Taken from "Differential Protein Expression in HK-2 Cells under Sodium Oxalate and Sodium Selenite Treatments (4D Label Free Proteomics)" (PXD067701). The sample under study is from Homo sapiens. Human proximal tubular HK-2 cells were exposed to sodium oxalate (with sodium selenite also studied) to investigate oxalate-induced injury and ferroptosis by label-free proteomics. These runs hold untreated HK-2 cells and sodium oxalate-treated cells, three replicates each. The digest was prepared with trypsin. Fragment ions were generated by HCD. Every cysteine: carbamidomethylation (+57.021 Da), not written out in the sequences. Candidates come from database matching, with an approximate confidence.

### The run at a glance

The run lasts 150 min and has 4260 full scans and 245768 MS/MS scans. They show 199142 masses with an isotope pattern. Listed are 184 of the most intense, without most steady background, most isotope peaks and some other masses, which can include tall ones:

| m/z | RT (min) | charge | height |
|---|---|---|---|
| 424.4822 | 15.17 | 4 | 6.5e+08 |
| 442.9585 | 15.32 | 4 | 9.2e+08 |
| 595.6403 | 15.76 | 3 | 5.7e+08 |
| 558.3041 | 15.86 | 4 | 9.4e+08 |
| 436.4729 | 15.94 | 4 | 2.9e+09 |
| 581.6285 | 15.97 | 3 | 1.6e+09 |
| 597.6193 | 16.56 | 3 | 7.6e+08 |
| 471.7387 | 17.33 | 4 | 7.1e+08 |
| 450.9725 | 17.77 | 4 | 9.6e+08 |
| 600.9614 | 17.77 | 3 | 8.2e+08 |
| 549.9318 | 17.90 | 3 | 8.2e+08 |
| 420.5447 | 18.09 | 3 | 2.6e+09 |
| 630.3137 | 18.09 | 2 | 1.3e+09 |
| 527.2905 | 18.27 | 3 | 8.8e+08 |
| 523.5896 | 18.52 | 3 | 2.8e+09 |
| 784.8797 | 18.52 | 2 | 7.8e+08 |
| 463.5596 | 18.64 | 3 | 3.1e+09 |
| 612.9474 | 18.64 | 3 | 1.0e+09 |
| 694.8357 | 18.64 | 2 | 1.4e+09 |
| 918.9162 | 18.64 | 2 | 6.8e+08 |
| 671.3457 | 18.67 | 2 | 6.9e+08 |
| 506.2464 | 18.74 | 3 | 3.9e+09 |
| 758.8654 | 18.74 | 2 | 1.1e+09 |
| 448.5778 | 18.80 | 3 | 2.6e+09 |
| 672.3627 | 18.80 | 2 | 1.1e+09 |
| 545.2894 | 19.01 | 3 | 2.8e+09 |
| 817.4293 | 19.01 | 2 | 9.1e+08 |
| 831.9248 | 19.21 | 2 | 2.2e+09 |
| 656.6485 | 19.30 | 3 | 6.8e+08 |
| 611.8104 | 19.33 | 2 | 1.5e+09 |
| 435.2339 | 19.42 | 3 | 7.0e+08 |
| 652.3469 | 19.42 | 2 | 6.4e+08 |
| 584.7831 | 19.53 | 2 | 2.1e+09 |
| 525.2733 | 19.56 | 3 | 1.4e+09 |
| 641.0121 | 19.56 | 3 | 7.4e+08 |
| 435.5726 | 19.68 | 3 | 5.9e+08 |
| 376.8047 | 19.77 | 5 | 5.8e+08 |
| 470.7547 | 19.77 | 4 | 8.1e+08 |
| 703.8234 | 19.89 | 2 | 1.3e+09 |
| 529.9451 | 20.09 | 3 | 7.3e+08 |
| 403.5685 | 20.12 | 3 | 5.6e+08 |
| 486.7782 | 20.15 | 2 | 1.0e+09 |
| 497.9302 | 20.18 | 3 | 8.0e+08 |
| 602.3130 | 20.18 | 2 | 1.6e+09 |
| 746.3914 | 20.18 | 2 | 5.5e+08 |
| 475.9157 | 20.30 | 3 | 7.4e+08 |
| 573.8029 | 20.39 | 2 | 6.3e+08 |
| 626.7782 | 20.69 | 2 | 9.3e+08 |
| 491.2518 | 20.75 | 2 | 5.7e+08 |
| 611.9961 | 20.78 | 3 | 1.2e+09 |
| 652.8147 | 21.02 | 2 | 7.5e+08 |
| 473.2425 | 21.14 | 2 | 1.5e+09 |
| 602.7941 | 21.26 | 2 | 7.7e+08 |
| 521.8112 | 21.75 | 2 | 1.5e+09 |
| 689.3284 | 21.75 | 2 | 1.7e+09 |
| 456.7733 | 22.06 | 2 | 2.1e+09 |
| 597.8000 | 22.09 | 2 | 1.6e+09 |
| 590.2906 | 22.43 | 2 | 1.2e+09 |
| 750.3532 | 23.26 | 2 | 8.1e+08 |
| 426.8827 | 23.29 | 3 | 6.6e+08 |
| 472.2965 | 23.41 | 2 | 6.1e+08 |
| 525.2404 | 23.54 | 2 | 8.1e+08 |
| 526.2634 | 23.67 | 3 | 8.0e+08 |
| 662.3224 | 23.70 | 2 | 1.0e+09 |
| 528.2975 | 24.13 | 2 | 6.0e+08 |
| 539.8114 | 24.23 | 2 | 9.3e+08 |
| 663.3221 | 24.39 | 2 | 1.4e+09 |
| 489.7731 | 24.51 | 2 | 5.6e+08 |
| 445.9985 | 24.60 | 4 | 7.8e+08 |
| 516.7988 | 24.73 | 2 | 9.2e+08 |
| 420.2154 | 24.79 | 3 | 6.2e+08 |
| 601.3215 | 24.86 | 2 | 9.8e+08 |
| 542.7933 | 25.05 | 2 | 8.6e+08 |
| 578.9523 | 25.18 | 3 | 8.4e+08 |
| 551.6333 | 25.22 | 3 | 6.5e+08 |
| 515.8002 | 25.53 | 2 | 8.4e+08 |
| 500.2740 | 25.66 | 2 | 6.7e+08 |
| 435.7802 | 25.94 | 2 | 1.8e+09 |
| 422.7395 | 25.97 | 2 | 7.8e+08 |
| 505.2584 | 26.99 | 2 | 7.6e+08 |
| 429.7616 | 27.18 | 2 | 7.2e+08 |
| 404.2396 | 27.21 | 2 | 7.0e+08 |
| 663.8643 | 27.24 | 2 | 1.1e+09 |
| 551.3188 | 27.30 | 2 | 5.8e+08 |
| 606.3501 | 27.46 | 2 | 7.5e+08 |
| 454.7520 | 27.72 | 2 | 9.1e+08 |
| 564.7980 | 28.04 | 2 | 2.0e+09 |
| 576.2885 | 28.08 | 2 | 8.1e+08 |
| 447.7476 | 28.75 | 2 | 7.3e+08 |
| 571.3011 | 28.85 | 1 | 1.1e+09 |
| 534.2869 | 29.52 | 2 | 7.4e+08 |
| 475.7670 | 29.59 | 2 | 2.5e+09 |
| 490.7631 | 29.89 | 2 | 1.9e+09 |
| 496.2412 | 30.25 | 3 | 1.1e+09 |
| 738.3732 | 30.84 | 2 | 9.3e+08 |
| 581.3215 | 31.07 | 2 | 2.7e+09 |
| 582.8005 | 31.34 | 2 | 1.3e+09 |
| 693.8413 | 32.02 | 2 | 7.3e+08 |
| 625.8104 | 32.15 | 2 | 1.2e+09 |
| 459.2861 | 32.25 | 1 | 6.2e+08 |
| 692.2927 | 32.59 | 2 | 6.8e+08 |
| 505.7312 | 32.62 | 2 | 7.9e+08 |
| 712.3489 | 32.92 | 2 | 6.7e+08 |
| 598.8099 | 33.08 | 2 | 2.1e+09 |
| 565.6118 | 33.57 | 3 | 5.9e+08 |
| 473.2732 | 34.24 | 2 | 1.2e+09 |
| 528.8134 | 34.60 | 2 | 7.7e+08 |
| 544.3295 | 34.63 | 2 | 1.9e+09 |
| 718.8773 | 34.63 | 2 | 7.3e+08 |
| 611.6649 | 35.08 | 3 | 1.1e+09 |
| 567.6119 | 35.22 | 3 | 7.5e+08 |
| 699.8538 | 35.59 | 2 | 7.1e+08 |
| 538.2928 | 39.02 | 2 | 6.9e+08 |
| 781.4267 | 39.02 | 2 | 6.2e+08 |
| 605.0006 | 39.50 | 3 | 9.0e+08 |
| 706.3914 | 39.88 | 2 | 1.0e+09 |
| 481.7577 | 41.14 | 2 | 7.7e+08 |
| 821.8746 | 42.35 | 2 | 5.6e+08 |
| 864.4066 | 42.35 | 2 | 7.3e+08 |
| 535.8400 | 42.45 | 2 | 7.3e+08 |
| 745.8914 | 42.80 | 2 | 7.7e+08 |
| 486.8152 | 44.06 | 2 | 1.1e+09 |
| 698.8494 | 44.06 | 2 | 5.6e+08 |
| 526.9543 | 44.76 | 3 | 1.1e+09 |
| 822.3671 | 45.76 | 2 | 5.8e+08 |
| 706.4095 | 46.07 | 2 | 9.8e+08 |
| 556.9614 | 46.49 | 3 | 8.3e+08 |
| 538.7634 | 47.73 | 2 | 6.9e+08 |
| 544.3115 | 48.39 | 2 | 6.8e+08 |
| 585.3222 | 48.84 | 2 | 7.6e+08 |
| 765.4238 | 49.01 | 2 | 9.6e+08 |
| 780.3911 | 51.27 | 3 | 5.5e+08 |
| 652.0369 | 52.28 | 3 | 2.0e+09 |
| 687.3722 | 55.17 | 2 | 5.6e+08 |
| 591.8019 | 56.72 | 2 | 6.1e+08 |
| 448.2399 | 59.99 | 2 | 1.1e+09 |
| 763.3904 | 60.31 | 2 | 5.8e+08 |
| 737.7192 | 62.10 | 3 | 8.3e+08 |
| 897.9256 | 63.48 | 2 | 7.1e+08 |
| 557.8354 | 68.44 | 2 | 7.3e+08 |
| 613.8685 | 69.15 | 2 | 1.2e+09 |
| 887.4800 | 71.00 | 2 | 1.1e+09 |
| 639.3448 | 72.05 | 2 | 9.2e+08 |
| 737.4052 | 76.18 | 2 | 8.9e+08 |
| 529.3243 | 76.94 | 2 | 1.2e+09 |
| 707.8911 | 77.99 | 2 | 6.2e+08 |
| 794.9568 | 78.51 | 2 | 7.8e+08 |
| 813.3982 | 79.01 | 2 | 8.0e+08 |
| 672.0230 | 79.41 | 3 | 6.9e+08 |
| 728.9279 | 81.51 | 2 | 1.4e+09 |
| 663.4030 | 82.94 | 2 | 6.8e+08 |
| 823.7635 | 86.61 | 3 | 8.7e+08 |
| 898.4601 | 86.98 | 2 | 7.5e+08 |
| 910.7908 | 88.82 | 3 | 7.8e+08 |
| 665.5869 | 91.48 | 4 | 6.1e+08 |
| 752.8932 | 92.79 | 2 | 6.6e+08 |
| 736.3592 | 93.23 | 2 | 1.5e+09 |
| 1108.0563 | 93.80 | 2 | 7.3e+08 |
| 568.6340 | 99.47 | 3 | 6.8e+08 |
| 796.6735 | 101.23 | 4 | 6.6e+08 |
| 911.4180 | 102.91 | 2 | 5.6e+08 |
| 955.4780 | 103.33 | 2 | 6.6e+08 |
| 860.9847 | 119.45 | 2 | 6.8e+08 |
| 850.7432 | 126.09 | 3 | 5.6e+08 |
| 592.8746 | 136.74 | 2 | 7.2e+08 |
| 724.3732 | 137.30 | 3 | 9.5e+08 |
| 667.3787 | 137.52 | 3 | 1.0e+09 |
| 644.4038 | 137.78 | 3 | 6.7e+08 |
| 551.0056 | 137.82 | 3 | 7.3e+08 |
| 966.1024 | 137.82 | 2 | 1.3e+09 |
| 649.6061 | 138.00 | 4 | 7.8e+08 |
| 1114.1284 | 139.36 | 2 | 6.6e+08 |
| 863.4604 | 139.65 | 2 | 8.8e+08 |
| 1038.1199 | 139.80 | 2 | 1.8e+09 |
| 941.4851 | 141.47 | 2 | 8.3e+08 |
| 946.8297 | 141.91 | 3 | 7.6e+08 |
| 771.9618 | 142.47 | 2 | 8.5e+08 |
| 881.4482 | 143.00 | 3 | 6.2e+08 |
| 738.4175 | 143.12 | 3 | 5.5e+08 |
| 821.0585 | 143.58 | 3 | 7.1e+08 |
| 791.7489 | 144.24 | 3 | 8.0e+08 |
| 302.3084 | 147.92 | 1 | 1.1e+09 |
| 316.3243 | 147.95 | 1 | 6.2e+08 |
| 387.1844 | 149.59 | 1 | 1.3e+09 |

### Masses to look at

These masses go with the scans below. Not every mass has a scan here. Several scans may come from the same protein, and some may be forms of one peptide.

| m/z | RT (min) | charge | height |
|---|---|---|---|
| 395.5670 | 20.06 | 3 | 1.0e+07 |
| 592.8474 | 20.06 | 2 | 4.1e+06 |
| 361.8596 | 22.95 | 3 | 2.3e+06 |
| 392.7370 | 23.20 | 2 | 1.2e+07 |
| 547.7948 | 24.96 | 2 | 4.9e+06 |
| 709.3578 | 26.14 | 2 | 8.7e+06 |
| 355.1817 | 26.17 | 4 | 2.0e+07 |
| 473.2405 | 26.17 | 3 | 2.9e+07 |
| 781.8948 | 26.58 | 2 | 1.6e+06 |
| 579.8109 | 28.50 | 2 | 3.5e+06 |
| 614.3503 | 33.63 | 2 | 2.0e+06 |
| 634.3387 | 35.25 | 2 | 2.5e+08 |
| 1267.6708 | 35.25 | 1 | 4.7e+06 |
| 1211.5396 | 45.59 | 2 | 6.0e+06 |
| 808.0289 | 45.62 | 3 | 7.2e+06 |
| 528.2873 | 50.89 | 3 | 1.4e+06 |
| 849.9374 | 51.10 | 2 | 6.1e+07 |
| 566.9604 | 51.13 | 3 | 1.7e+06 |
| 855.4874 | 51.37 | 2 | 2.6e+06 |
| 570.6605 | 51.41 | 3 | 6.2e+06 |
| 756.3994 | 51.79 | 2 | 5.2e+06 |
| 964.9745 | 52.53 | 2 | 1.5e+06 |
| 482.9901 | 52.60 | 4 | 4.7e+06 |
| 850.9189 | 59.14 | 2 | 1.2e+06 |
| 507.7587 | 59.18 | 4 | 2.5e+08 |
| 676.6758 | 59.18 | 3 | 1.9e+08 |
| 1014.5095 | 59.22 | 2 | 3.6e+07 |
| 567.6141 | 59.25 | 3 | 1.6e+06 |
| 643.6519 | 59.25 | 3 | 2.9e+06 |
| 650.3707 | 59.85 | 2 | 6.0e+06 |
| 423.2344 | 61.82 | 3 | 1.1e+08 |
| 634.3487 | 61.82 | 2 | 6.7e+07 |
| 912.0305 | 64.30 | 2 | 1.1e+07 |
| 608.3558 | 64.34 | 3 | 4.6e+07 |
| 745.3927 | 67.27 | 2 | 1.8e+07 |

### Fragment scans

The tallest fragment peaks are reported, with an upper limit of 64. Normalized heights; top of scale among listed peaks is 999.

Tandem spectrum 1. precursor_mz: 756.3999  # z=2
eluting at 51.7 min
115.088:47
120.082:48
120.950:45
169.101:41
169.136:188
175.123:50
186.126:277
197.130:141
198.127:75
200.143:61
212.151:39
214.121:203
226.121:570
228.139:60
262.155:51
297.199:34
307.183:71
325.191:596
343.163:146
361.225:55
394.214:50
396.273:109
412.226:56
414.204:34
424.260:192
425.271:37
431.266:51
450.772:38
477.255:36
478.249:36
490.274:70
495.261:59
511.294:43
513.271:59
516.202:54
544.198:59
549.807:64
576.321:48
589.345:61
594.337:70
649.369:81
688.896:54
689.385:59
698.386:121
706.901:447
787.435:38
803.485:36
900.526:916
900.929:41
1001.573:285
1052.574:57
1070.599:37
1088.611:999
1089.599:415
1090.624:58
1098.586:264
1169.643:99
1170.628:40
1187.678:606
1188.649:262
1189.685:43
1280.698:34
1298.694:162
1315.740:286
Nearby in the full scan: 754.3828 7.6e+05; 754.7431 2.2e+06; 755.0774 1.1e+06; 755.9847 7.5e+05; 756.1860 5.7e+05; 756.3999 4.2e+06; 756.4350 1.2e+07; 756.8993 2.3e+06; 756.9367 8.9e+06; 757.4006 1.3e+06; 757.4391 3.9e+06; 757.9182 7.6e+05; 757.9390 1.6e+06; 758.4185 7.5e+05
Proposed peptides: {"NVEAPDVNLEGLGGK": "speculative"}
Protein: Neuroblast differentiation-associated protein AHNAK (AHNAK, Q09666), if the peptide is right
Peak assignments:
* 186.13 = a2
* 1098.59 = y11
* 214.12 = b2
* 343.16 = b3
* 1169.64 = y12
* 549.81 = y11++
* 431.27 = y5
* 394.21 = y8++
* 576.32 = y12-H2O++
* 787.44 = y8
* 414.20 = b4

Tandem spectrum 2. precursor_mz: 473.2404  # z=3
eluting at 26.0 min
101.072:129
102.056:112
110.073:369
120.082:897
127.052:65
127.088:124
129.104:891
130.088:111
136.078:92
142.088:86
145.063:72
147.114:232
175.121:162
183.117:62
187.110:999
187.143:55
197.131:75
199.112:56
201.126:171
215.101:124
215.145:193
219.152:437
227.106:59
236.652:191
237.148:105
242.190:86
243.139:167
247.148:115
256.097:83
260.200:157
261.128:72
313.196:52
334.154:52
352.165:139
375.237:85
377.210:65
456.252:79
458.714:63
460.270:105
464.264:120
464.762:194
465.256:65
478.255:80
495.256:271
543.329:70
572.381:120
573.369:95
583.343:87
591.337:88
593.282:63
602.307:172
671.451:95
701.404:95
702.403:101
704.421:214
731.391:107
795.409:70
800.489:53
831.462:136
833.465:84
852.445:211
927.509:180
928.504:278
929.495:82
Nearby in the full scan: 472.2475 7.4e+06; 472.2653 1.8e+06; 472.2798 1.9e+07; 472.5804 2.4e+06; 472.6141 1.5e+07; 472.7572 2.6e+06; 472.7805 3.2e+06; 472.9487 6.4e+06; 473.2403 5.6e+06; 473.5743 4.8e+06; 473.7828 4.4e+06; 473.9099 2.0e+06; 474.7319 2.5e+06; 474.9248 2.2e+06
Proposed peptides: {"DVDVHGPDWHLK": "firm"}
Protein: Neuroblast differentiation-associated protein AHNAK (AHNAK, Q09666)
Peak assignments:
* 187.11 = a2
* 129.10 = y1-H2O
* 110.07 = H immonium
* 495.26 = y8++
* 147.11 = y1
* 852.45 = y7
* 602.31 = y10++
* 260.20 = y2
* 352.17 = int. DVH
* 215.10 = b2
* 130.09 = y1-NH3
* 583.34 = y4
* 242.19 = y2-H2O

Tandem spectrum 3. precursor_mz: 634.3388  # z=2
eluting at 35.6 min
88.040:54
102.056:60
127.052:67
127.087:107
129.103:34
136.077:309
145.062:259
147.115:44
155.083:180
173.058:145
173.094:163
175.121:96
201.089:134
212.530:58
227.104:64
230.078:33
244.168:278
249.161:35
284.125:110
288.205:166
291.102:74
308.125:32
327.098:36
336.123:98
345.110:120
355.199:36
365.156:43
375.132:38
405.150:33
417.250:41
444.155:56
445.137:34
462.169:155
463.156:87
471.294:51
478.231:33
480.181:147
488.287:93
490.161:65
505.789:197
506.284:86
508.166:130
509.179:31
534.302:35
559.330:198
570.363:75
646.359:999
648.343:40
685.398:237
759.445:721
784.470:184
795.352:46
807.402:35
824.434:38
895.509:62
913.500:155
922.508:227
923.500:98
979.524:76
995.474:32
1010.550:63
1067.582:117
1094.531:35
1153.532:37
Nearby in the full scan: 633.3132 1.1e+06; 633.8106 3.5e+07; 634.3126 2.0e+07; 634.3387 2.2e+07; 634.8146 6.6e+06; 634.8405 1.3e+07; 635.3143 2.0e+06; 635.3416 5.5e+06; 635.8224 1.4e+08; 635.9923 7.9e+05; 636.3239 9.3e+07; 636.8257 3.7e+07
Proposed peptides: {"AEGPEVDVNLPK": "firm"}
Protein: Neuroblast differentiation-associated protein AHNAK (AHNAK, Q09666)
Peak assignments:
* 244.17 = y2
* 685.40 = y6
* 505.79 = y9++
* 784.47 = y7
* 173.09 = a2
* 913.50 = y8
* 201.09 = b2
* 1067.58 = y10
* 284.13 = int. EGP
* 570.36 = y5
* 1010.55 = y9
* 895.51 = y8-H2O
* 102.06 = E immonium
* 88.04 = D immonium
* 471.29 = y4
* 147.12 = y1
* 534.30 = y10++
* 129.10 = y1-H2O

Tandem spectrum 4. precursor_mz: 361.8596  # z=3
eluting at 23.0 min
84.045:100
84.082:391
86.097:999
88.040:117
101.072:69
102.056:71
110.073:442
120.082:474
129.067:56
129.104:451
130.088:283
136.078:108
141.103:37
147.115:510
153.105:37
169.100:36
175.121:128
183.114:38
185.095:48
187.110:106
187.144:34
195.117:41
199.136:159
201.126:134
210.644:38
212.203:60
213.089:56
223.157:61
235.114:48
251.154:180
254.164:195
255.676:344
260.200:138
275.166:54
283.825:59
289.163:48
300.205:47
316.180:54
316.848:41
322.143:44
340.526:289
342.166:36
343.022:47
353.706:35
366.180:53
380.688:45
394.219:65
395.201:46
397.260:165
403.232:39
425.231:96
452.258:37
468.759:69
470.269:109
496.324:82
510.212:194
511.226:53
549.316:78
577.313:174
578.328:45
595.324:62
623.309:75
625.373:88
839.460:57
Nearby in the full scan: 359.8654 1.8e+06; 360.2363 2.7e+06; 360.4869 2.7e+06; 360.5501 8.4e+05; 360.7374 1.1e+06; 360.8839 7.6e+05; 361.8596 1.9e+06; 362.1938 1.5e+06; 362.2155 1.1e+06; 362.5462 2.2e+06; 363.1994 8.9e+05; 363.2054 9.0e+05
Proposed peptides: {"M[+15.9949]PDVDLHLK": "good"}
Protein: Neuroblast differentiation-associated protein AHNAK (AHNAK, Q09666)
Peak assignments:
* 86.10 = L/I immonium
* 147.12 = y1
* 129.10 = y1-H2O
* 110.07 = H immonium
* 84.08 = K-NH3 immonium
* 255.68 = y4++
* 340.53 = precursor-CH4SO+++
* 130.09 = y1-NH3
* 397.26 = y3
* 199.14 = y3++
* 260.20 = y2
* 88.04 = D immonium
* 625.37 = y5
* 623.31 = b6-CH4SO
* 839.46 = y7
* 366.18 = int. DLH

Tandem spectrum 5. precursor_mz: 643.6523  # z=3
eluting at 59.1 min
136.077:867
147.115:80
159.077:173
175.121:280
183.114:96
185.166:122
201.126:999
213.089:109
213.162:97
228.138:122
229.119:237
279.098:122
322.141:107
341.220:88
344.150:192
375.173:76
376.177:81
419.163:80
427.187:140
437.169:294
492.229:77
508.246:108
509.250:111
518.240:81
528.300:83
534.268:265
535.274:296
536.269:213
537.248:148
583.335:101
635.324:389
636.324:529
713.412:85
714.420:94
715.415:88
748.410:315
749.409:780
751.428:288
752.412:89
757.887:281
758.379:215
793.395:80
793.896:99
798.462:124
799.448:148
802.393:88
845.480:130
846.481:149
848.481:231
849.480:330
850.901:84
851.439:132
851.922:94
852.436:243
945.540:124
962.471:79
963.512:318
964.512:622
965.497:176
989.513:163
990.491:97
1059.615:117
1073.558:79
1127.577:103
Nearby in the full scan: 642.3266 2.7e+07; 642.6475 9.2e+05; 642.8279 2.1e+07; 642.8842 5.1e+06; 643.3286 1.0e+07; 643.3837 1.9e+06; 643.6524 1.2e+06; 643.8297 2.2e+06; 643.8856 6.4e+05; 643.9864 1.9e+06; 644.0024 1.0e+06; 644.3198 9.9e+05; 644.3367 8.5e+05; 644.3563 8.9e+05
Compared with scan 2, the neutral mass is about 511.24 Da heavier. Shared peaks include that scan's y1, y4 and y7.
Proposed peptides: {"DIDAPDVDVHGPDWHLK": "fair"}
Protein: Neuroblast differentiation-associated protein AHNAK (AHNAK, Q09666), if the peptide is right
Peak assignments:
* 201.13 = a2
* 757.89 = y13++
* 852.44 = y7
* 229.12 = b2
* 536.27 = y9-NH3++
* 344.15 = b3
* 989.51 = y8
* 427.19 = int. PDVD
* 583.34 = y4
* 793.90 = y14++ 13C
* 850.90 = y15++
* 147.12 = y1
* 793.40 = y14++

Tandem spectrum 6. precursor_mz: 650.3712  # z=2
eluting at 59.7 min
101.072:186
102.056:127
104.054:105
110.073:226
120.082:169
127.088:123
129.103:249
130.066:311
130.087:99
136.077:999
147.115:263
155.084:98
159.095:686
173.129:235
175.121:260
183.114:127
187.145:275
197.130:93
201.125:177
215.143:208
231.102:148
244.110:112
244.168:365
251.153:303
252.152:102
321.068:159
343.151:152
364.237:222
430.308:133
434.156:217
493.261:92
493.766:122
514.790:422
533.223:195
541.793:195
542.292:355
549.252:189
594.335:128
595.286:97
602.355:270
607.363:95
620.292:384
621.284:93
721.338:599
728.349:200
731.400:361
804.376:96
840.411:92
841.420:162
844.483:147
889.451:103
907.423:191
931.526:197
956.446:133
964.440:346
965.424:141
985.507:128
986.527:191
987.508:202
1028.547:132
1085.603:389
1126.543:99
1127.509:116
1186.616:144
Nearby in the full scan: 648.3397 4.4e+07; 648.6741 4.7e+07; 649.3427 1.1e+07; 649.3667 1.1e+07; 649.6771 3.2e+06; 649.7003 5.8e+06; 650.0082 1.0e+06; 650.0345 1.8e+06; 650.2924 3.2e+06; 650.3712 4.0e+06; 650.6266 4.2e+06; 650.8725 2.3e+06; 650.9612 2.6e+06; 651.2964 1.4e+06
Proposed peptides: {"ITGPSLEGDLGLK": "firm"}
Protein: Neuroblast differentiation-associated protein AHNAK (AHNAK, Q09666)
Peak assignments:
* 514.79 = y10++
* 1085.60 = y11
* 244.17 = a3
* 731.40 = y7
* 187.15 = a2
* 602.36 = y6
* 147.12 = y1
* 129.10 = y1-H2O
* 215.14 = b2
* 931.53 = y9
* 844.48 = y8
* 1186.62 = y12
* 430.31 = y4
* 1028.55 = y10
* 102.06 = E immonium
* 130.09 = y1-NH3
* 197.13 = b2-H2O

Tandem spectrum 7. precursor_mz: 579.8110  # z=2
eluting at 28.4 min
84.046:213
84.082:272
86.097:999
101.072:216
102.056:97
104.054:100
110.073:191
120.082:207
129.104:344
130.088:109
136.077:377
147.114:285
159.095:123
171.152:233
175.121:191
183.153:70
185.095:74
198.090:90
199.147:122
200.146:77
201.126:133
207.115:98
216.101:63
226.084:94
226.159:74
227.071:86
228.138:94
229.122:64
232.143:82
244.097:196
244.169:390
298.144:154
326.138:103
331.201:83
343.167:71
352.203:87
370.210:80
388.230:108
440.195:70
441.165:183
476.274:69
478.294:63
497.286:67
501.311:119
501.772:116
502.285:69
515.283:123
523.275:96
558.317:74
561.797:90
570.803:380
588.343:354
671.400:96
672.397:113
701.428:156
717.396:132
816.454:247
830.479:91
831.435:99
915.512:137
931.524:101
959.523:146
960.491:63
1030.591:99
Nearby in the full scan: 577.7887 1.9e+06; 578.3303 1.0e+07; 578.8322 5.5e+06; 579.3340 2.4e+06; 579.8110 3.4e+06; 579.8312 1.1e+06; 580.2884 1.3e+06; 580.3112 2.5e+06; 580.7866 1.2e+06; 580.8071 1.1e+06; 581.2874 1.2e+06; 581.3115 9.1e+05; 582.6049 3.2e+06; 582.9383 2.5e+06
Proposed peptides: {"QDVDLSLGSPK": "firm"}
Protein: Neuroblast differentiation-associated protein AHNAK (AHNAK, Q09666)
Peak assignments:
* 86.10 = L/I immonium
* 244.17 = y2
* 570.80 = precursor-H2O++
* 588.34 = y6
* 129.10 = y1-H2O
* 147.11 = y1
* 84.08 = K-NH3 immonium
* 816.45 = y8
* 101.07 = a1
* 84.05 = Q-NH3 immonium
* 244.10 = b2
* 441.17 = b4-NH3
* 701.43 = y7
* 915.51 = y9
* 201.13 = int. LS
* 501.31 = y5
* 130.09 = y1-NH3
* 388.23 = y4
* 326.14 = b3-NH3
* 226.08 = b2-H2O
* 227.07 = b2-NH3
* 331.20 = y3
* 370.21 = y4-H2O
* 226.16 = y2-H2O
* 185.10 = int. SP
* 343.17 = b3
* 229.12 = int. DL
* 216.10 = a2

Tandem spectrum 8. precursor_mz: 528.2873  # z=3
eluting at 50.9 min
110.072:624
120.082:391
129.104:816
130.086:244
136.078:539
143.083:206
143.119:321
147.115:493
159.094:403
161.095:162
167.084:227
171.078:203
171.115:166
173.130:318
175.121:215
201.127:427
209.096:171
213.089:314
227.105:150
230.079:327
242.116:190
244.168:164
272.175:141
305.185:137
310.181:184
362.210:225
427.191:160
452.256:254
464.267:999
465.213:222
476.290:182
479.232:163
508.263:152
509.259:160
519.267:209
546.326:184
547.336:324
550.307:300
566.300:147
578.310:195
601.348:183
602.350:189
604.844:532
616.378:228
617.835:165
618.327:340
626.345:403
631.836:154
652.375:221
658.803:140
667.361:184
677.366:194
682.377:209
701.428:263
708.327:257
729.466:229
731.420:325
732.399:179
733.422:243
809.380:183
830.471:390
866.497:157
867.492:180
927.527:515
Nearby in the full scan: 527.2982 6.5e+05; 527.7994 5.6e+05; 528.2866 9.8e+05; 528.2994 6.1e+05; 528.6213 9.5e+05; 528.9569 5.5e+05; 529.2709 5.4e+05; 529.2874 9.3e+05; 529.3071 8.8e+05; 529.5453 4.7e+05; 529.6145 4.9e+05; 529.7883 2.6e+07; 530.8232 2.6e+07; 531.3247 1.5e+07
Proposed peptides: {"ISMPDVDLHVK[+43.0058]GTK": "tentative"}
Protein: Neuroblast differentiation-associated protein AHNAK (AHNAK, Q09666), if the peptide is right
Peak assignments:
* 129.10 = y1-H2O
* 110.07 = H immonium
* 147.12 = y1
* 626.35 = y11++
* 173.13 = a2
* 130.09 = y1-NH3
* 476.29 = y4
* 617.84 = y11-NH3++
* 305.19 = y3

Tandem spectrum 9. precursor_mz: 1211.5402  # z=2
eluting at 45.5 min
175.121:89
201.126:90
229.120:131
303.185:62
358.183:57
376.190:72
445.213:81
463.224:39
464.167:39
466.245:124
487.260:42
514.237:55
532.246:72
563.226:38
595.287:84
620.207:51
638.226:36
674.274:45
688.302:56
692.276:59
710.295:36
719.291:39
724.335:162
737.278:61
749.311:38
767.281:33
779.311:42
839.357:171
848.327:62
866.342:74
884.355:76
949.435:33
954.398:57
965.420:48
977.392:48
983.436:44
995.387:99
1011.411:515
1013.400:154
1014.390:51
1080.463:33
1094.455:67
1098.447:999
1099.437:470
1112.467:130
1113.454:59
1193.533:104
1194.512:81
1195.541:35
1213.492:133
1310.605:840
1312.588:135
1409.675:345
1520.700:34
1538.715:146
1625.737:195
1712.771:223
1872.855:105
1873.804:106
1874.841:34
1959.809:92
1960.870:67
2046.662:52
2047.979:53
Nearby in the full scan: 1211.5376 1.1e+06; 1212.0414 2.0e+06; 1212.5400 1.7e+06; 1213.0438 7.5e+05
Proposed peptides: {"EVFSSCSSEVVLSGDDEEYQR": "firm"}
Protein: Neuroblast differentiation-associated protein AHNAK (AHNAK, Q09666)
Peak assignments:
* 1098.45 = y9
* 1310.61 = y11
* 1011.41 = y8
* 1409.68 = y12
* 1712.77 = y15
* 1625.74 = y14
* 839.36 = y6
* 724.34 = y5
* 1013.40 = b9
* 1538.72 = y13
* 229.12 = b2
* 1112.47 = b10
* 466.25 = y3
* 1193.53 = b11-H2O
* 995.39 = b9-H2O
* 201.13 = a2
* 175.12 = y1
* 595.29 = y4
* 445.21 = b4-H2O
* 1194.51 = y10-NH3
* 884.36 = b8
* 866.34 = b8-H2O
* 376.19 = b3
* 532.25 = b5-H2O
* 1094.46 = b10-H2O
* 303.19 = y2
* 692.28 = b6-H2O
* 358.18 = b3-H2O
* 954.40 = y7
* 779.31 = b7-H2O
* 463.22 = b4
* 710.30 = b6
* 1520.70 = y13-H2O

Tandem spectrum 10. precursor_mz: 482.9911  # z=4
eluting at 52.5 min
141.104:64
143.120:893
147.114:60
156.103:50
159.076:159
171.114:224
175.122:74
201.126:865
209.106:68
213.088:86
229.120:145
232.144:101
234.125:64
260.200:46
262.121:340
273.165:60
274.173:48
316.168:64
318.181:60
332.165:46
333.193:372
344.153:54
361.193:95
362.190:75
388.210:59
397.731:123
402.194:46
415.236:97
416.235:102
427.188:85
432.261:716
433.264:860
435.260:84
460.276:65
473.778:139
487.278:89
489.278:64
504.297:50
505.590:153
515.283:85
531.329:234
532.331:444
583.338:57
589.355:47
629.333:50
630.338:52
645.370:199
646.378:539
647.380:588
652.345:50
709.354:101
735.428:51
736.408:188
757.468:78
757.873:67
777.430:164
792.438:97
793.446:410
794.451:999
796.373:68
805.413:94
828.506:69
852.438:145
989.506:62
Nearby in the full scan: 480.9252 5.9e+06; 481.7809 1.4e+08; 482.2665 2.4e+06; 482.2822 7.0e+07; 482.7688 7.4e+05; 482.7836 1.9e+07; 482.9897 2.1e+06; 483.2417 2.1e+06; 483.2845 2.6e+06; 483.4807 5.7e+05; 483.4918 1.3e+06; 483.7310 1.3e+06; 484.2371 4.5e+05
Relative to scan 2, the neutral mass is about 511.24 Da heavier. The peaks in common include scan 2's y1, y2, y4 and y7.
Proposed peptides: {"DIDAPDVDVHGPDWHLK": "good"}
Protein: Neuroblast differentiation-associated protein AHNAK (AHNAK, Q09666)
Peak assignments:
* 201.13 = a2
* 505.59 = y13+++
* 229.12 = b2
* 852.44 = y7
* 709.35 = y12++
* 757.87 = y13++
* 989.51 = y8
* 147.11 = y1
* 583.34 = y4
* 344.15 = b3
* 260.20 = y2

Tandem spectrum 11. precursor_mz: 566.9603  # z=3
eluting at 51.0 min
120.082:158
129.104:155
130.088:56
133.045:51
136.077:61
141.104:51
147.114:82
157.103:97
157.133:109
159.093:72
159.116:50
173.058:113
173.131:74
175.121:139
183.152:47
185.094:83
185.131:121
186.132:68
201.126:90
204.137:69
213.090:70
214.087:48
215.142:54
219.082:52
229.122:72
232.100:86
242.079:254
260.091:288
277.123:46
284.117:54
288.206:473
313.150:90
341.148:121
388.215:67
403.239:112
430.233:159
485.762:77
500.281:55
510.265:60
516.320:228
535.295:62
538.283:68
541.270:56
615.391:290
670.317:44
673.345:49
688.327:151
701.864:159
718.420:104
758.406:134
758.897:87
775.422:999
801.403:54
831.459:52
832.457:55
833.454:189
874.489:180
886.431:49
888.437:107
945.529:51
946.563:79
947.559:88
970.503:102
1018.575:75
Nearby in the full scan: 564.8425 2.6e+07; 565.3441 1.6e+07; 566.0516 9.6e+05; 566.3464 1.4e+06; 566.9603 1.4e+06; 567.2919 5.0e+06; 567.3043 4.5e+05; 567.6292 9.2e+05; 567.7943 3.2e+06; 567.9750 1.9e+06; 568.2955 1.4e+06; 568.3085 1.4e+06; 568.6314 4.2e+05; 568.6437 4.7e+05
Proposed peptides: {"IDVTAPDVSIEEPEGK": "good"}
Protein: Neuroblast differentiation-associated protein AHNAK (AHNAK, Q09666)
Peak assignments:
* 430.23 = y4
* 129.10 = y1-H2O
* 688.33 = y6
* 888.44 = y8
* 970.50 = y9-NH3
* 201.13 = a2
* 147.11 = y1
* 229.12 = b2
* 204.14 = y2
* 130.09 = y1-NH3
* 541.27 = y5-H2O
* 500.28 = b5
* 801.40 = y7
* 670.32 = y6-H2O

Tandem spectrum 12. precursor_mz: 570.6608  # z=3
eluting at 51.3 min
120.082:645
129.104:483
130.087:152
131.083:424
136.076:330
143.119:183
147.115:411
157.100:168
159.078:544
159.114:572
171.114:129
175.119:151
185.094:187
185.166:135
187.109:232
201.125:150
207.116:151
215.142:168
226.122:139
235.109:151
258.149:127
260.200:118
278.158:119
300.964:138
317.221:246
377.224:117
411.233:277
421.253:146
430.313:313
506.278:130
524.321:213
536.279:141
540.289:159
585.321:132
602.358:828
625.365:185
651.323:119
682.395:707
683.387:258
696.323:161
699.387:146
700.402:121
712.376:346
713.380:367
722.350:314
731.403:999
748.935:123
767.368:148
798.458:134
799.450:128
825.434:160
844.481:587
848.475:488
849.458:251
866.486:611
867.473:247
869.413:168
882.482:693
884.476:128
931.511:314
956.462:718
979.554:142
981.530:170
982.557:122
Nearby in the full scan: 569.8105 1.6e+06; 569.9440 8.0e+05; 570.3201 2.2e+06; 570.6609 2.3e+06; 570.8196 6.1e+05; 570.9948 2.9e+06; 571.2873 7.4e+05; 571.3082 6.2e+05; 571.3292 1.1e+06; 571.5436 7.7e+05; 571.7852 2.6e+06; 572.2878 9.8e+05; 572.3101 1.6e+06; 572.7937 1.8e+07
Compared with scan 6, the neutral mass is about 410.23 Da heavier. Shared peaks include that scan's y1, y4, y6, y7, y8 and y9. Moved by the same mass: that scan's b2 to 625.37 (b6 here).
Proposed peptides: {"KGPQITGPSLEGDLGLK": "firm"}
Protein: Neuroblast differentiation-associated protein AHNAK (AHNAK, Q09666)
Peak assignments:
* 731.40 = y7
* 602.36 = y6
* 682.40 = b7
* 866.49 = b9
* 844.48 = y8
* 159.11 = y3++
* 159.08 = int. TG
* 848.48 = b9-H2O
* 129.10 = y1-H2O
* 131.08 = int. TG-CO
* 147.12 = y1
* 713.38 = y7-H2O
* 931.51 = y9
* 430.31 = y4
* 411.23 = b4
* 849.46 = b9-NH3
* 317.22 = y3
* 524.32 = b5
* 185.09 = int. PS
* 625.37 = b6
* 143.12 = int. LG-CO
* 215.14 = int. IT
* 157.10 = int. PS-CO
* 130.09 = y1-NH3
* 201.13 = int. SL
* 979.55 = b10
* 226.12 = int. PQ
* 585.32 = y6-NH3
* 506.28 = y10-NH3++
* 171.11 = int. LG
* 260.20 = y2

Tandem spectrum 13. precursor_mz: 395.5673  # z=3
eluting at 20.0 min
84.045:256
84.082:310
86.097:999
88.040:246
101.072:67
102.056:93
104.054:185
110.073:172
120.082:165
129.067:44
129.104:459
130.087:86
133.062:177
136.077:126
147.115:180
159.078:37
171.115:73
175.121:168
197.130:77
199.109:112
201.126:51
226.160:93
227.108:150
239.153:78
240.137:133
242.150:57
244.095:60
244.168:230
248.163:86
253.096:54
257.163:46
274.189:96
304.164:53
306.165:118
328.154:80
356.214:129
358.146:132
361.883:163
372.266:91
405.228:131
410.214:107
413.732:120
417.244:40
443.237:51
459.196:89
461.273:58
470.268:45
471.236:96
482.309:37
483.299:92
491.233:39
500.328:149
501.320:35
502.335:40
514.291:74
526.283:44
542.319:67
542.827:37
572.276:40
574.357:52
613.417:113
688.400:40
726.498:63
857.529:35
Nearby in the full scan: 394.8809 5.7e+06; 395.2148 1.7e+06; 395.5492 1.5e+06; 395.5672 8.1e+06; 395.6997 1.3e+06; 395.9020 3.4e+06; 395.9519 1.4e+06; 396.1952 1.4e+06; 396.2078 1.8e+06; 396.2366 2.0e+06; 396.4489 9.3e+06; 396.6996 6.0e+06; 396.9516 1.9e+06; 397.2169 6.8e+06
Proposed peptides: {"TPEMIIQKPK": "firm"}
Protein: Neuroblast differentiation-associated protein AHNAK (AHNAK, Q09666)
Peak assignments:
* 86.10 = L/I immonium
* 129.10 = y1-H2O
* 84.08 = K-NH3 immonium
* 84.05 = E-H2O immonium
* 244.17 = y2
* 104.05 = M immonium
* 147.12 = y1
* 361.88 = y9+++
* 500.33 = y4
* 358.15 = int. PEM
* 613.42 = y5
* 199.11 = b2
* 471.24 = int. PEMI
* 102.06 = E immonium
* 483.30 = y4-NH3
* 372.27 = y3
* 459.20 = b4
* 130.09 = y1-NH3
* 328.15 = b3
* 171.12 = a2
* 101.07 = Q immonium
* 542.32 = y9++
* 726.50 = y6
* 242.15 = y4-NH3++
* 572.28 = b5
* 857.53 = y7

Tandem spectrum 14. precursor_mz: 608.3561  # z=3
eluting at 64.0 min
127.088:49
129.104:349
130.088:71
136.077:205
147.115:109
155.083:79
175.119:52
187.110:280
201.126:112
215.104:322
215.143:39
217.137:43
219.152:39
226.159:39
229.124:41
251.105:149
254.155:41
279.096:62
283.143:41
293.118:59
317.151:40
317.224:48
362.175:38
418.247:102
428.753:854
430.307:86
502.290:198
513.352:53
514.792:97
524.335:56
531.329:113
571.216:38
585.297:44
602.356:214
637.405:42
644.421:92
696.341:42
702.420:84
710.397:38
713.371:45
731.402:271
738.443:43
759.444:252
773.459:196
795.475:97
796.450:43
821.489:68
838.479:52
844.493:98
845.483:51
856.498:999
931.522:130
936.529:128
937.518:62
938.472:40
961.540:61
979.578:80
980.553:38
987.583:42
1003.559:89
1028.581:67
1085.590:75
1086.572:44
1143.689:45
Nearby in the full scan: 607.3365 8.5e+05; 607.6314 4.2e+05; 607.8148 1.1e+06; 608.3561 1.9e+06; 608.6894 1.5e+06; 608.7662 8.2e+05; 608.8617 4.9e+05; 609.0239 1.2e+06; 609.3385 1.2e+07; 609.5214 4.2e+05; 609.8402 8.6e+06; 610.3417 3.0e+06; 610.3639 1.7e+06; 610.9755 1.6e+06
Compared with scan 12, this peptide measures about 113.09 Da heavier. Recurring here: that scan's y1, y3, y4, y6, y7, y8 and y9. Shifted by that mass: that scan's b5 to 637.41 (b6 here), b6 to 738.44 (b7 here), b7 to 795.48 (b8 here), b9 to 979.58 (b10 here).
Proposed peptides: {"LKGPQITGPSLEGDLGLK": "firm"}
Protein: Neuroblast differentiation-associated protein AHNAK (AHNAK, Q09666)
Peak assignments:
* 129.10 = y1-H2O
* 731.40 = y7
* 602.36 = y6
* 931.52 = y9
* 147.12 = y1
* 844.49 = y8
* 514.79 = y10++
* 795.48 = b8
* 430.31 = y4
* 979.58 = b10
* 1085.59 = y11
* 130.09 = y1-NH3
* 1028.58 = y10
* 961.54 = b10-H2O
* 524.34 = b5
* 317.22 = y3
* 713.37 = y7-H2O
* 585.30 = y12-NH3++
* 738.44 = b7
* 637.41 = b6
* 283.14 = int. GPQ
* 254.16 = b5-NH3++

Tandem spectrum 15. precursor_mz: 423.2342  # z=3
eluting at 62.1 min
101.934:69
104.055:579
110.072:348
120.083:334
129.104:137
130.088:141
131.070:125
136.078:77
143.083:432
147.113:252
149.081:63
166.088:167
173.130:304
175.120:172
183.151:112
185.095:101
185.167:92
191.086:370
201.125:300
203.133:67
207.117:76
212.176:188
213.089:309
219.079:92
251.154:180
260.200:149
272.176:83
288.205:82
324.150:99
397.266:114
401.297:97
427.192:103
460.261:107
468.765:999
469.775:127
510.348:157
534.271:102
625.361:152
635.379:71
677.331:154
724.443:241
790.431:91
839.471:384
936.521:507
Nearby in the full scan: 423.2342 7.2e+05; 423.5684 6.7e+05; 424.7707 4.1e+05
Against scan 4, this peptide measures about 184.12 Da heavier. Recurring here: scan 4's y1, y2, y3, y5 and y7.
Proposed peptides: {"ISMPDVDLHLK": "firm"}
Protein: Neuroblast differentiation-associated protein AHNAK (AHNAK, Q09666)
Peak assignments:
* 468.77 = y8++
* 104.06 = M immonium
* 936.52 = y8
* 839.47 = y7
* 110.07 = H immonium
* 213.09 = int. PD
* 173.13 = a2
* 201.13 = b2
* 147.11 = y1
* 724.44 = y6
* 251.15 = int. LH
* 510.35 = y4
* 677.33 = int. PDVDLH
* 625.36 = y5
* 260.20 = y2
* 130.09 = y1-NH3
* 129.10 = y1-H2O
* 397.27 = y3
* 185.10 = int. PD-CO

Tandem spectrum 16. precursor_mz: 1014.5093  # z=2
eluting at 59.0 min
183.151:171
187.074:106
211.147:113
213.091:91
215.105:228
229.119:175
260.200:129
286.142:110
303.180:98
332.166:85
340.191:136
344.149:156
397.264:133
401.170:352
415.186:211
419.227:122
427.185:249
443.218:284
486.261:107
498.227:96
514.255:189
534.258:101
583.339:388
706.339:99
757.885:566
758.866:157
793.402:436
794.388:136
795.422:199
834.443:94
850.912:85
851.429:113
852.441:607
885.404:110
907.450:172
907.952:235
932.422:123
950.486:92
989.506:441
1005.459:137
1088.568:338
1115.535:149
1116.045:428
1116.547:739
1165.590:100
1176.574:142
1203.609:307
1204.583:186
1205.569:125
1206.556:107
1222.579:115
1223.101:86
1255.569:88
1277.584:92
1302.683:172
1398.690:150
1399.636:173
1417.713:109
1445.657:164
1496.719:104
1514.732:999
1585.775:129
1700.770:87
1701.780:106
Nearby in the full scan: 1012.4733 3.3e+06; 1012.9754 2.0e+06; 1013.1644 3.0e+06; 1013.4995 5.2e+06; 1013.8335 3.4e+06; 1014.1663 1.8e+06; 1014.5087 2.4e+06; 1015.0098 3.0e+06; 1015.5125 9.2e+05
Against scan 10, the neutral mass is about 99.07 Da heavier. Shared peaks include that scan's y2, y4, y7, y8 and y13++. Moved by the same mass: scan 10's b3 to 443.22 (b4 here).
Proposed peptides: {"VDIDAPDVDVHGPDWHLK": "firm"}
Protein: Neuroblast differentiation-associated protein AHNAK (AHNAK, Q09666)
Peak assignments:
* 1514.73 = y13
* 852.44 = y7
* 757.89 = y13++
* 989.51 = y8
* 793.40 = y14++
* 583.34 = y4
* 1088.57 = y9
* 1203.61 = y10
* 443.22 = b4
* 427.19 = int. PDVD
* 907.95 = y16++ 13C
* 215.11 = b2
* 415.19 = int. DIDA
* 795.42 = y6
* 514.26 = b5
* 229.12 = int. DI
* 1302.68 = y11
* 907.45 = y16++
* 1445.66 = b14
* 344.15 = int. DID
* 1176.57 = b11
* 397.26 = y3
* 1585.78 = y14
* 260.20 = y2
* 932.42 = b17-H2O++
* 1417.71 = y12
* 486.26 = a5
* 1701.78 = y15 13C
* 187.07 = int. DA
* 1496.72 = y13-H2O
* 834.44 = y7-H2O
* 213.09 = int. PD
* 1700.77 = y15
* 850.91 = y15++

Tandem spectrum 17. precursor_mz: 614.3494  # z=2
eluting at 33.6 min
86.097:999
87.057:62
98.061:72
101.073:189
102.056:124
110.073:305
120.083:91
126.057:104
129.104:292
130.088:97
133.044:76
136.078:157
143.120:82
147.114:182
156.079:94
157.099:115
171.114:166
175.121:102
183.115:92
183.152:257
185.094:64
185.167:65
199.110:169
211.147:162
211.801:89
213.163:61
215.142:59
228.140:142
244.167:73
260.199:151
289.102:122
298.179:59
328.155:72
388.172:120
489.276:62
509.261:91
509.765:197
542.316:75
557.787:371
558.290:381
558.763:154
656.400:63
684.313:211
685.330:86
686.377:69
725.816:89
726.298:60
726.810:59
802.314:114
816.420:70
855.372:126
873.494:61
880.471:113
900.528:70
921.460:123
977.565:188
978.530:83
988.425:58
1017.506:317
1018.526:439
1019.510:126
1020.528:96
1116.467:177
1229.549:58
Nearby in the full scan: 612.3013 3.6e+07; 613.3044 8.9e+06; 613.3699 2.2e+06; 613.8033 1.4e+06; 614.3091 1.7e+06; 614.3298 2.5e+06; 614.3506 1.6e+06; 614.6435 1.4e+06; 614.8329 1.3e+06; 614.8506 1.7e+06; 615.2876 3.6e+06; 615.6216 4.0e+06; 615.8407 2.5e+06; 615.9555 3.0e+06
Proposed peptides: {"TPEMIIQK[+43.0058]PK": "speculative"}
Protein: Neuroblast differentiation-associated protein AHNAK (AHNAK, Q09666), if the peptide is right
Peak assignments:
* 86.10 = L/I immonium
* 129.10 = y1-H2O
* 101.07 = Q immonium
* 147.11 = y1
* 199.11 = b2
* 171.11 = a2
* 102.06 = E immonium
* 130.09 = y1-NH3
* 244.17 = y2
* 328.16 = b3
* 900.53 = y7
* 656.40 = y5

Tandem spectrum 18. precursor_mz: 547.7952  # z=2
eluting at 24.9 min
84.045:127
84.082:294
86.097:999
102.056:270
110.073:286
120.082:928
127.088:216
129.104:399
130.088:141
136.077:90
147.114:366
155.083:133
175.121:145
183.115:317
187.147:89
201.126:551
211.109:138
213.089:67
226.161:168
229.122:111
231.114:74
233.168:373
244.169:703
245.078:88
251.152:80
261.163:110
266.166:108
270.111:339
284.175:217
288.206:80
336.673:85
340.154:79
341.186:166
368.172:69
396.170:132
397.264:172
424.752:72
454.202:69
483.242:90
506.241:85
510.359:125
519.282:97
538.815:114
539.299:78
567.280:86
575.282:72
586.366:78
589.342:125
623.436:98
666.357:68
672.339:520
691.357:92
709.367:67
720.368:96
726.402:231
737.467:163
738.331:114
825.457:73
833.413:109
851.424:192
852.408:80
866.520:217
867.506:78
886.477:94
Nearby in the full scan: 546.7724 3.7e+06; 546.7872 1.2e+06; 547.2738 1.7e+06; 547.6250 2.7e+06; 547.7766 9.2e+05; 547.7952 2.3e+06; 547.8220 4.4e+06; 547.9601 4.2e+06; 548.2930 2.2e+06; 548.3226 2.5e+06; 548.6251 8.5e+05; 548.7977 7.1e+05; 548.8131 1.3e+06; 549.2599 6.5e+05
Proposed peptides: {"GPDVHMTLPK": "firm"}
Protein: Neuroblast differentiation-associated protein AHNAK (AHNAK, Q09666)
Peak assignments:
* 86.10 = L/I immonium
* 244.17 = y2
* 129.10 = y1-H2O
* 147.11 = y1
* 270.11 = b3
* 84.08 = K-NH3 immonium
* 110.07 = H immonium
* 726.40 = y6
* 127.09 = a2
* 851.42 = b8
* 130.09 = y1-NH3
* 155.08 = b2
* 589.34 = y5
* 738.33 = b7
* 833.41 = b8-H2O
* 519.28 = y9++
* 483.24 = int. HMTL
* 506.24 = b5

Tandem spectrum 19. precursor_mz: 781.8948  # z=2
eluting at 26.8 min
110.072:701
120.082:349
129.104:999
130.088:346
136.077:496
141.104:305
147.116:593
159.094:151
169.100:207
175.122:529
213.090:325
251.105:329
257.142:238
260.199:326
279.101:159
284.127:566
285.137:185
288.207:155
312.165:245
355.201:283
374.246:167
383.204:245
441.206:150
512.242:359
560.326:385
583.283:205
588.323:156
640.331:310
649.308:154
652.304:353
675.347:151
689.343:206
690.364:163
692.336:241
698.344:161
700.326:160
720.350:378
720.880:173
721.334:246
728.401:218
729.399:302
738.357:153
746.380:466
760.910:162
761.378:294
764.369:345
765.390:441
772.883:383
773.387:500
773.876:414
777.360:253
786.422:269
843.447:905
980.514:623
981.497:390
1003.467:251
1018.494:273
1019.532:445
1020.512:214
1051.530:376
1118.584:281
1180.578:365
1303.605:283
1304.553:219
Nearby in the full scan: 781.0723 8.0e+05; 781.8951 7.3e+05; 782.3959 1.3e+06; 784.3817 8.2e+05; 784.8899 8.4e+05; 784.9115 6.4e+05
Proposed peptides: {"APDVEAHGPEWNLK": "firm"}
Protein: Neuroblast differentiation-associated protein AHNAK (AHNAK, Q09666)
Peak assignments:
* 129.10 = y1-H2O
* 843.45 = y7
* 110.07 = H immonium
* 980.51 = y8
* 147.12 = y1
* 284.13 = b3
* 773.39 = precursor-NH3++
* 746.38 = y13++
* 560.33 = y4
* 772.88 = precursor-H2O++
* 720.35 = b7
* 1051.53 = y9
* 1180.58 = y10
* 512.24 = b5
* 652.30 = b12++
* 130.09 = y1-NH3
* 260.20 = y2
* 640.33 = y11++
* 141.10 = a2
* 355.20 = a4
* 1303.61 = b12
* 786.42 = y6
* 777.36 = b8
* 1003.47 = b10
* 383.20 = b4
* 169.10 = b2
* 689.34 = y12-NH3++
* 583.28 = b6
* 374.25 = y3
* 700.33 = b13-NH3++
* 159.09 = W immonium
* 441.21 = int. PDVE

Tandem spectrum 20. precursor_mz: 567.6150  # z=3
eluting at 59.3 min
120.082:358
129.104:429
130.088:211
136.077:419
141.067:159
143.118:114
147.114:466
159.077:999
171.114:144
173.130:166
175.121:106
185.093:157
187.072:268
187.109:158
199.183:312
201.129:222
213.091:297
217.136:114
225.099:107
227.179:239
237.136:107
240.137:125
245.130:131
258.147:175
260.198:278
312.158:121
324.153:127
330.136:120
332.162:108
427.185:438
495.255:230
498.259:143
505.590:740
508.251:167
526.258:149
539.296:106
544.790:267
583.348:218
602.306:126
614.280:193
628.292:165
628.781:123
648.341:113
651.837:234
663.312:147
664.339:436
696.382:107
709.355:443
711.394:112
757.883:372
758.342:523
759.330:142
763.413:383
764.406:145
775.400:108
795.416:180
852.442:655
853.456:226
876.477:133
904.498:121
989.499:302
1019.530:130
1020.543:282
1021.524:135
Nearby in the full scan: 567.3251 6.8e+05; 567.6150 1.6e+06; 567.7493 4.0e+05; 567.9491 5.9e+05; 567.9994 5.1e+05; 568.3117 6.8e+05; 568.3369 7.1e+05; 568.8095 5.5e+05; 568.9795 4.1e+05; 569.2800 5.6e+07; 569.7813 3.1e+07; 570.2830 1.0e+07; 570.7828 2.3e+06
Compared with scan 10, the neutral mass is about 228.11 Da lighter. Shared peaks include scan 10's y1, y2, y4, y7, y8, y12++, y13++ and y13+++.
Proposed peptides: {"DAPDVDVHGPDWHLK": "firm"}
Protein: Neuroblast differentiation-associated protein AHNAK (AHNAK, Q09666)
Peak assignments:
* 159.08 = a2
* 505.59 = y13+++
* 852.44 = y7
* 147.11 = y1
* 709.36 = y12++
* 427.19 = int. PDVD
* 129.10 = y1-H2O
* 757.88 = y13++
* 989.50 = y8
* 260.20 = y2
* 187.07 = b2
* 544.79 = y9++
* 651.84 = y11++
* 495.26 = y8++
* 583.35 = y4
* 130.09 = y1-NH3
* 795.42 = y6
* 526.26 = int. PDVDV
* 663.31 = int. PDVDVH
* 602.31 = y10++
* 312.16 = int. PDV

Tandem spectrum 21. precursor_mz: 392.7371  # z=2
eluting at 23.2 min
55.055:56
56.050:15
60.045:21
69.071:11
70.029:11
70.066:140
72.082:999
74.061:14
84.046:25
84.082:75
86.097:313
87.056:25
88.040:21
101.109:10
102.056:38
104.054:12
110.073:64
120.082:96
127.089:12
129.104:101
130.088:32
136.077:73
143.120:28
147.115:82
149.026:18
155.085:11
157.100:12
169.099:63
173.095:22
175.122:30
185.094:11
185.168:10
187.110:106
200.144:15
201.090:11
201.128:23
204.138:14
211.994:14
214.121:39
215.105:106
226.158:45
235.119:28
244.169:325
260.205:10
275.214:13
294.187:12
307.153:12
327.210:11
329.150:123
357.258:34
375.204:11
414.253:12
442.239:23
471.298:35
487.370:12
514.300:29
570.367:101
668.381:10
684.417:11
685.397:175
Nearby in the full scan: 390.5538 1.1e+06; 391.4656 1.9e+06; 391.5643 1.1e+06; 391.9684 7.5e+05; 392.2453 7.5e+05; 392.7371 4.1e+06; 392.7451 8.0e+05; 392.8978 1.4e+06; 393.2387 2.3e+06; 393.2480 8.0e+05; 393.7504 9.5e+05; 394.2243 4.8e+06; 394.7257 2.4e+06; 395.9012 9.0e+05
Relative to scan 3, the neutral mass is about 483.20 Da lighter. The peaks in common include scan 3's y1, y2, y4, y5 and y6.
Proposed peptides: {"VDVNLPK": "firm"}
Protein: Neuroblast differentiation-associated protein AHNAK (AHNAK, Q09666)
Peak assignments:
* 72.08 = V immonium
* 244.17 = y2
* 86.10 = L/I immonium
* 685.40 = y6
* 70.07 = P immonium
* 329.15 = int. DVN
* 187.11 = a2
* 215.11 = b2
* 570.37 = y5
* 129.10 = y1-H2O
* 147.12 = y1
* 84.08 = K-NH3 immonium
* 226.16 = y2-H2O
* 214.12 = int. VN
* 471.30 = y4
* 357.26 = y3
* 130.09 = y1-NH3
* 87.06 = N immonium
* 88.04 = D immonium
* 101.11 = K immonium

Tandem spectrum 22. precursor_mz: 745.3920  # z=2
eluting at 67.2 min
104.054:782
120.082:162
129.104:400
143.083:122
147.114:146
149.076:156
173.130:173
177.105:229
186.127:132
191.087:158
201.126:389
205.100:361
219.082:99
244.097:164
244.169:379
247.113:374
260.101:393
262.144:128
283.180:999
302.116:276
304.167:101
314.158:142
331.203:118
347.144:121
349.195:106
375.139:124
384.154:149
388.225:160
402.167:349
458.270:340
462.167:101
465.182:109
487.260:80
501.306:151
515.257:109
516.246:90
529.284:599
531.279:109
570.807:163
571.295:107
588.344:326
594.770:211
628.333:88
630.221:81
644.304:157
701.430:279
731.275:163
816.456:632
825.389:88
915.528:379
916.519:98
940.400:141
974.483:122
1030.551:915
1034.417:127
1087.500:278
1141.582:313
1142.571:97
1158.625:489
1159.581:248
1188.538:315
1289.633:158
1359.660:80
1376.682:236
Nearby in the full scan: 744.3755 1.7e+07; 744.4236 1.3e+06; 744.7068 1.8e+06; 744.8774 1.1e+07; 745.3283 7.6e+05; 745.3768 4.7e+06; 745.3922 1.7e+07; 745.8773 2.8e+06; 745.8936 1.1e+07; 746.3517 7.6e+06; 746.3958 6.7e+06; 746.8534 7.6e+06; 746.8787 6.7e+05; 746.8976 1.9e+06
Relative to scan 7, the neutral mass is about 331.16 Da heavier. Recurring here: that scan's y2, y3, y4, y5, y6, y7, y8 and y9.
Proposed peptides: {"ISMQDVDLSLGSPK": "firm"}
Protein: Neuroblast differentiation-associated protein AHNAK (AHNAK, Q09666)
Peak assignments:
* 1030.55 = y10
* 104.05 = M immonium
* 816.46 = y8
* 1158.63 = y11
* 129.10 = y1-H2O
* 201.13 = b2
* 244.17 = y2
* 915.53 = y9
* 458.27 = y9++
* 588.34 = y6
* 1141.58 = y11-NH3
* 701.43 = y7
* 1159.58 = b11
* 1376.68 = y13
* 173.13 = a2
* 244.10 = int. QD
* 570.81 = y11-H2O++
* 388.23 = y4
* 191.09 = int. SM-CO
* 501.31 = y5
* 147.11 = y1
* 314.16 = b3-H2O
* 375.14 = int. MQD
* 347.14 = int. SMQ
* 331.20 = y3
* 571.30 = y11-NH3++
* 462.17 = int. SMQD
* 219.08 = int. SM
* 1359.66 = y13-NH3

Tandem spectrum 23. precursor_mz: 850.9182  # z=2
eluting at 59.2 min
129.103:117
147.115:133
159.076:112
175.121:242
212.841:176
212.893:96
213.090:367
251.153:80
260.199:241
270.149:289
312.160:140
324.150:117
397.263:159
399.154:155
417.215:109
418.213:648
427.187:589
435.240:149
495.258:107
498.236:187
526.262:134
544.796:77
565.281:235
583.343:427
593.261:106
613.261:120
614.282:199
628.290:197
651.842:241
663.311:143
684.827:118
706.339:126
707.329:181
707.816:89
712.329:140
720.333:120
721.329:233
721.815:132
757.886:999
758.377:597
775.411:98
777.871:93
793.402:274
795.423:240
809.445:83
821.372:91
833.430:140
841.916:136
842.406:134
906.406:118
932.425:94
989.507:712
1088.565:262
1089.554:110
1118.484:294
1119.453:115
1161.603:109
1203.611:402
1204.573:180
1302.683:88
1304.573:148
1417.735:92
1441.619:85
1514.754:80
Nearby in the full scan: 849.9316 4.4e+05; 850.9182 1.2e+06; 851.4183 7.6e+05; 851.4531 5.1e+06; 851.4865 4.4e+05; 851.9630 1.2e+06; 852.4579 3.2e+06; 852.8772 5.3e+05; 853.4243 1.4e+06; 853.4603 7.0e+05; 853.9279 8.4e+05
The same neutral mass as scan 20, in a different charge state and at about the same time. Recurring here: that scan's y2, y4, y6, y8, y8++, y9++, y11++ and y13++.
Proposed peptides: {"DAPDVDVHGPDWHLK": "firm"}
Protein: Neuroblast differentiation-associated protein AHNAK (AHNAK, Q09666)
Peak assignments:
* 757.89 = y13++
* 989.51 = y8
* 418.21 = y7-NH3++
* 427.19 = int. PDVD
* 583.34 = y4
* 1203.61 = y10
* 213.09 = int. PD
* 1118.48 = b11
* 793.40 = y14++
* 1088.57 = y9
* 260.20 = y2
* 651.84 = y11++
* 795.42 = y6
* 721.33 = b13++
* 498.24 = b5
* 397.26 = y3
* 399.15 = b4
* 1304.57 = b12
* 712.33 = b7
* 312.16 = int. PDV
* 841.92 = precursor-H2O++
* 842.41 = precursor-NH3++
* 526.26 = int. PDVDV
* 147.12 = y1
* 613.26 = b6
* 906.41 = b9
* 129.10 = y1-H2O
* 324.15 = int. WH
* 159.08 = a2
* 495.26 = y8++
* 777.87 = b14++
* 1302.68 = y11
* 1441.62 = b13
* 1514.75 = y13
* 251.15 = int. HL
* 544.80 = y9++

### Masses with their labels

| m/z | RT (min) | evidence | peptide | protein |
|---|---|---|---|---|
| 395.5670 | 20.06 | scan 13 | TPEMIIQKPK | AHNAK |
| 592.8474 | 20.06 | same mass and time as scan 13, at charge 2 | TPEMIIQKPK | AHNAK |
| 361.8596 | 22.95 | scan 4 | M[+15.9949]PDVDLHLK | AHNAK |
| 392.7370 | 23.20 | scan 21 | VDVNLPK | AHNAK |
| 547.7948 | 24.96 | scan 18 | GPDVHMTLPK | AHNAK |
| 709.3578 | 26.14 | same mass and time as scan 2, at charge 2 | DVDVHGPDWHLK | AHNAK |
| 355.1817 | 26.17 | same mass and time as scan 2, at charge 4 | DVDVHGPDWHLK | AHNAK |
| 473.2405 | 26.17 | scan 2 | DVDVHGPDWHLK | AHNAK |
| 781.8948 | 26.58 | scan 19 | APDVEAHGPEWNLK | AHNAK |
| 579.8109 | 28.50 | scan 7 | QDVDLSLGSPK | AHNAK |
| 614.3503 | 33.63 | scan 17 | TPEMIIQK[+43.0058]PK (only a guess) | AHNAK, if the peptide is right |
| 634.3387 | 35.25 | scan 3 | AEGPEVDVNLPK | AHNAK |
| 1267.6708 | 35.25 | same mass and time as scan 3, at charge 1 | AEGPEVDVNLPK | AHNAK |
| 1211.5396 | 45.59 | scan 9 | EVFSSCSSEVVLSGDDEEYQR | AHNAK |
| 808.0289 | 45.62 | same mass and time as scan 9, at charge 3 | EVFSSCSSEVVLSGDDEEYQR | AHNAK |
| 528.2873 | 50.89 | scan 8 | ISMPDVDLHVK[+43.0058]GTK (only a guess) | AHNAK, if the peptide is right |
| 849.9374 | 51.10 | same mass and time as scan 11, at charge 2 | IDVTAPDVSIEEPEGK | AHNAK |
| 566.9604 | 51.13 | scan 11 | IDVTAPDVSIEEPEGK | AHNAK |
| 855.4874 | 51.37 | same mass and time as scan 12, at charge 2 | KGPQITGPSLEGDLGLK | AHNAK |
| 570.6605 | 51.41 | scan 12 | KGPQITGPSLEGDLGLK | AHNAK |
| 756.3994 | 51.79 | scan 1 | NVEAPDVNLEGLGGK (only a guess) | AHNAK, if the peptide is right |
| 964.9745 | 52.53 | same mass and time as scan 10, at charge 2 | DIDAPDVDVHGPDWHLK | AHNAK |
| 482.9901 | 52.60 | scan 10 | DIDAPDVDVHGPDWHLK | AHNAK |
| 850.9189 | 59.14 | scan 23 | DAPDVDVHGPDWHLK | AHNAK |
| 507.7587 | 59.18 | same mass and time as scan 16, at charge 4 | VDIDAPDVDVHGPDWHLK | AHNAK |
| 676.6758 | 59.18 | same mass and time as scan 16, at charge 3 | VDIDAPDVDVHGPDWHLK | AHNAK |
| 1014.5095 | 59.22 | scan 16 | VDIDAPDVDVHGPDWHLK | AHNAK |
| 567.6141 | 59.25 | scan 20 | DAPDVDVHGPDWHLK | AHNAK |
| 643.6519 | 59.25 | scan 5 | DIDAPDVDVHGPDWHLK (uncertain) | AHNAK, if the peptide is right |
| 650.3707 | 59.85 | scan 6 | ITGPSLEGDLGLK | AHNAK |
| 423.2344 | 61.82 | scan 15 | ISMPDVDLHLK | AHNAK |
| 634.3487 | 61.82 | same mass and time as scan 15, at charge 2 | ISMPDVDLHLK | AHNAK |
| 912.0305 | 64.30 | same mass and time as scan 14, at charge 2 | LKGPQITGPSLEGDLGLK | AHNAK |
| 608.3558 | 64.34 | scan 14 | LKGPQITGPSLEGDLGLK | AHNAK |
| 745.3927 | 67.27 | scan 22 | ISMQDVDLSLGSPK | AHNAK |

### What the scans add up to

- Scans 2, 3, 4, 6, 7, 9, 10, 11, 12, 13, 14, 15, 16, 18, 19, 20, 21, 22 and 23: 18 peptides of Neuroblast differentiation-associated protein AHNAK (AHNAK, Q09666). These scans cover residues 103-123, 370-387, 490-513, 614-627, 645-654, 731-748, 764-775, 785-800 and 818-828 of its 5890 residues. Scans 1, 5, 8 and 17 may belong here too.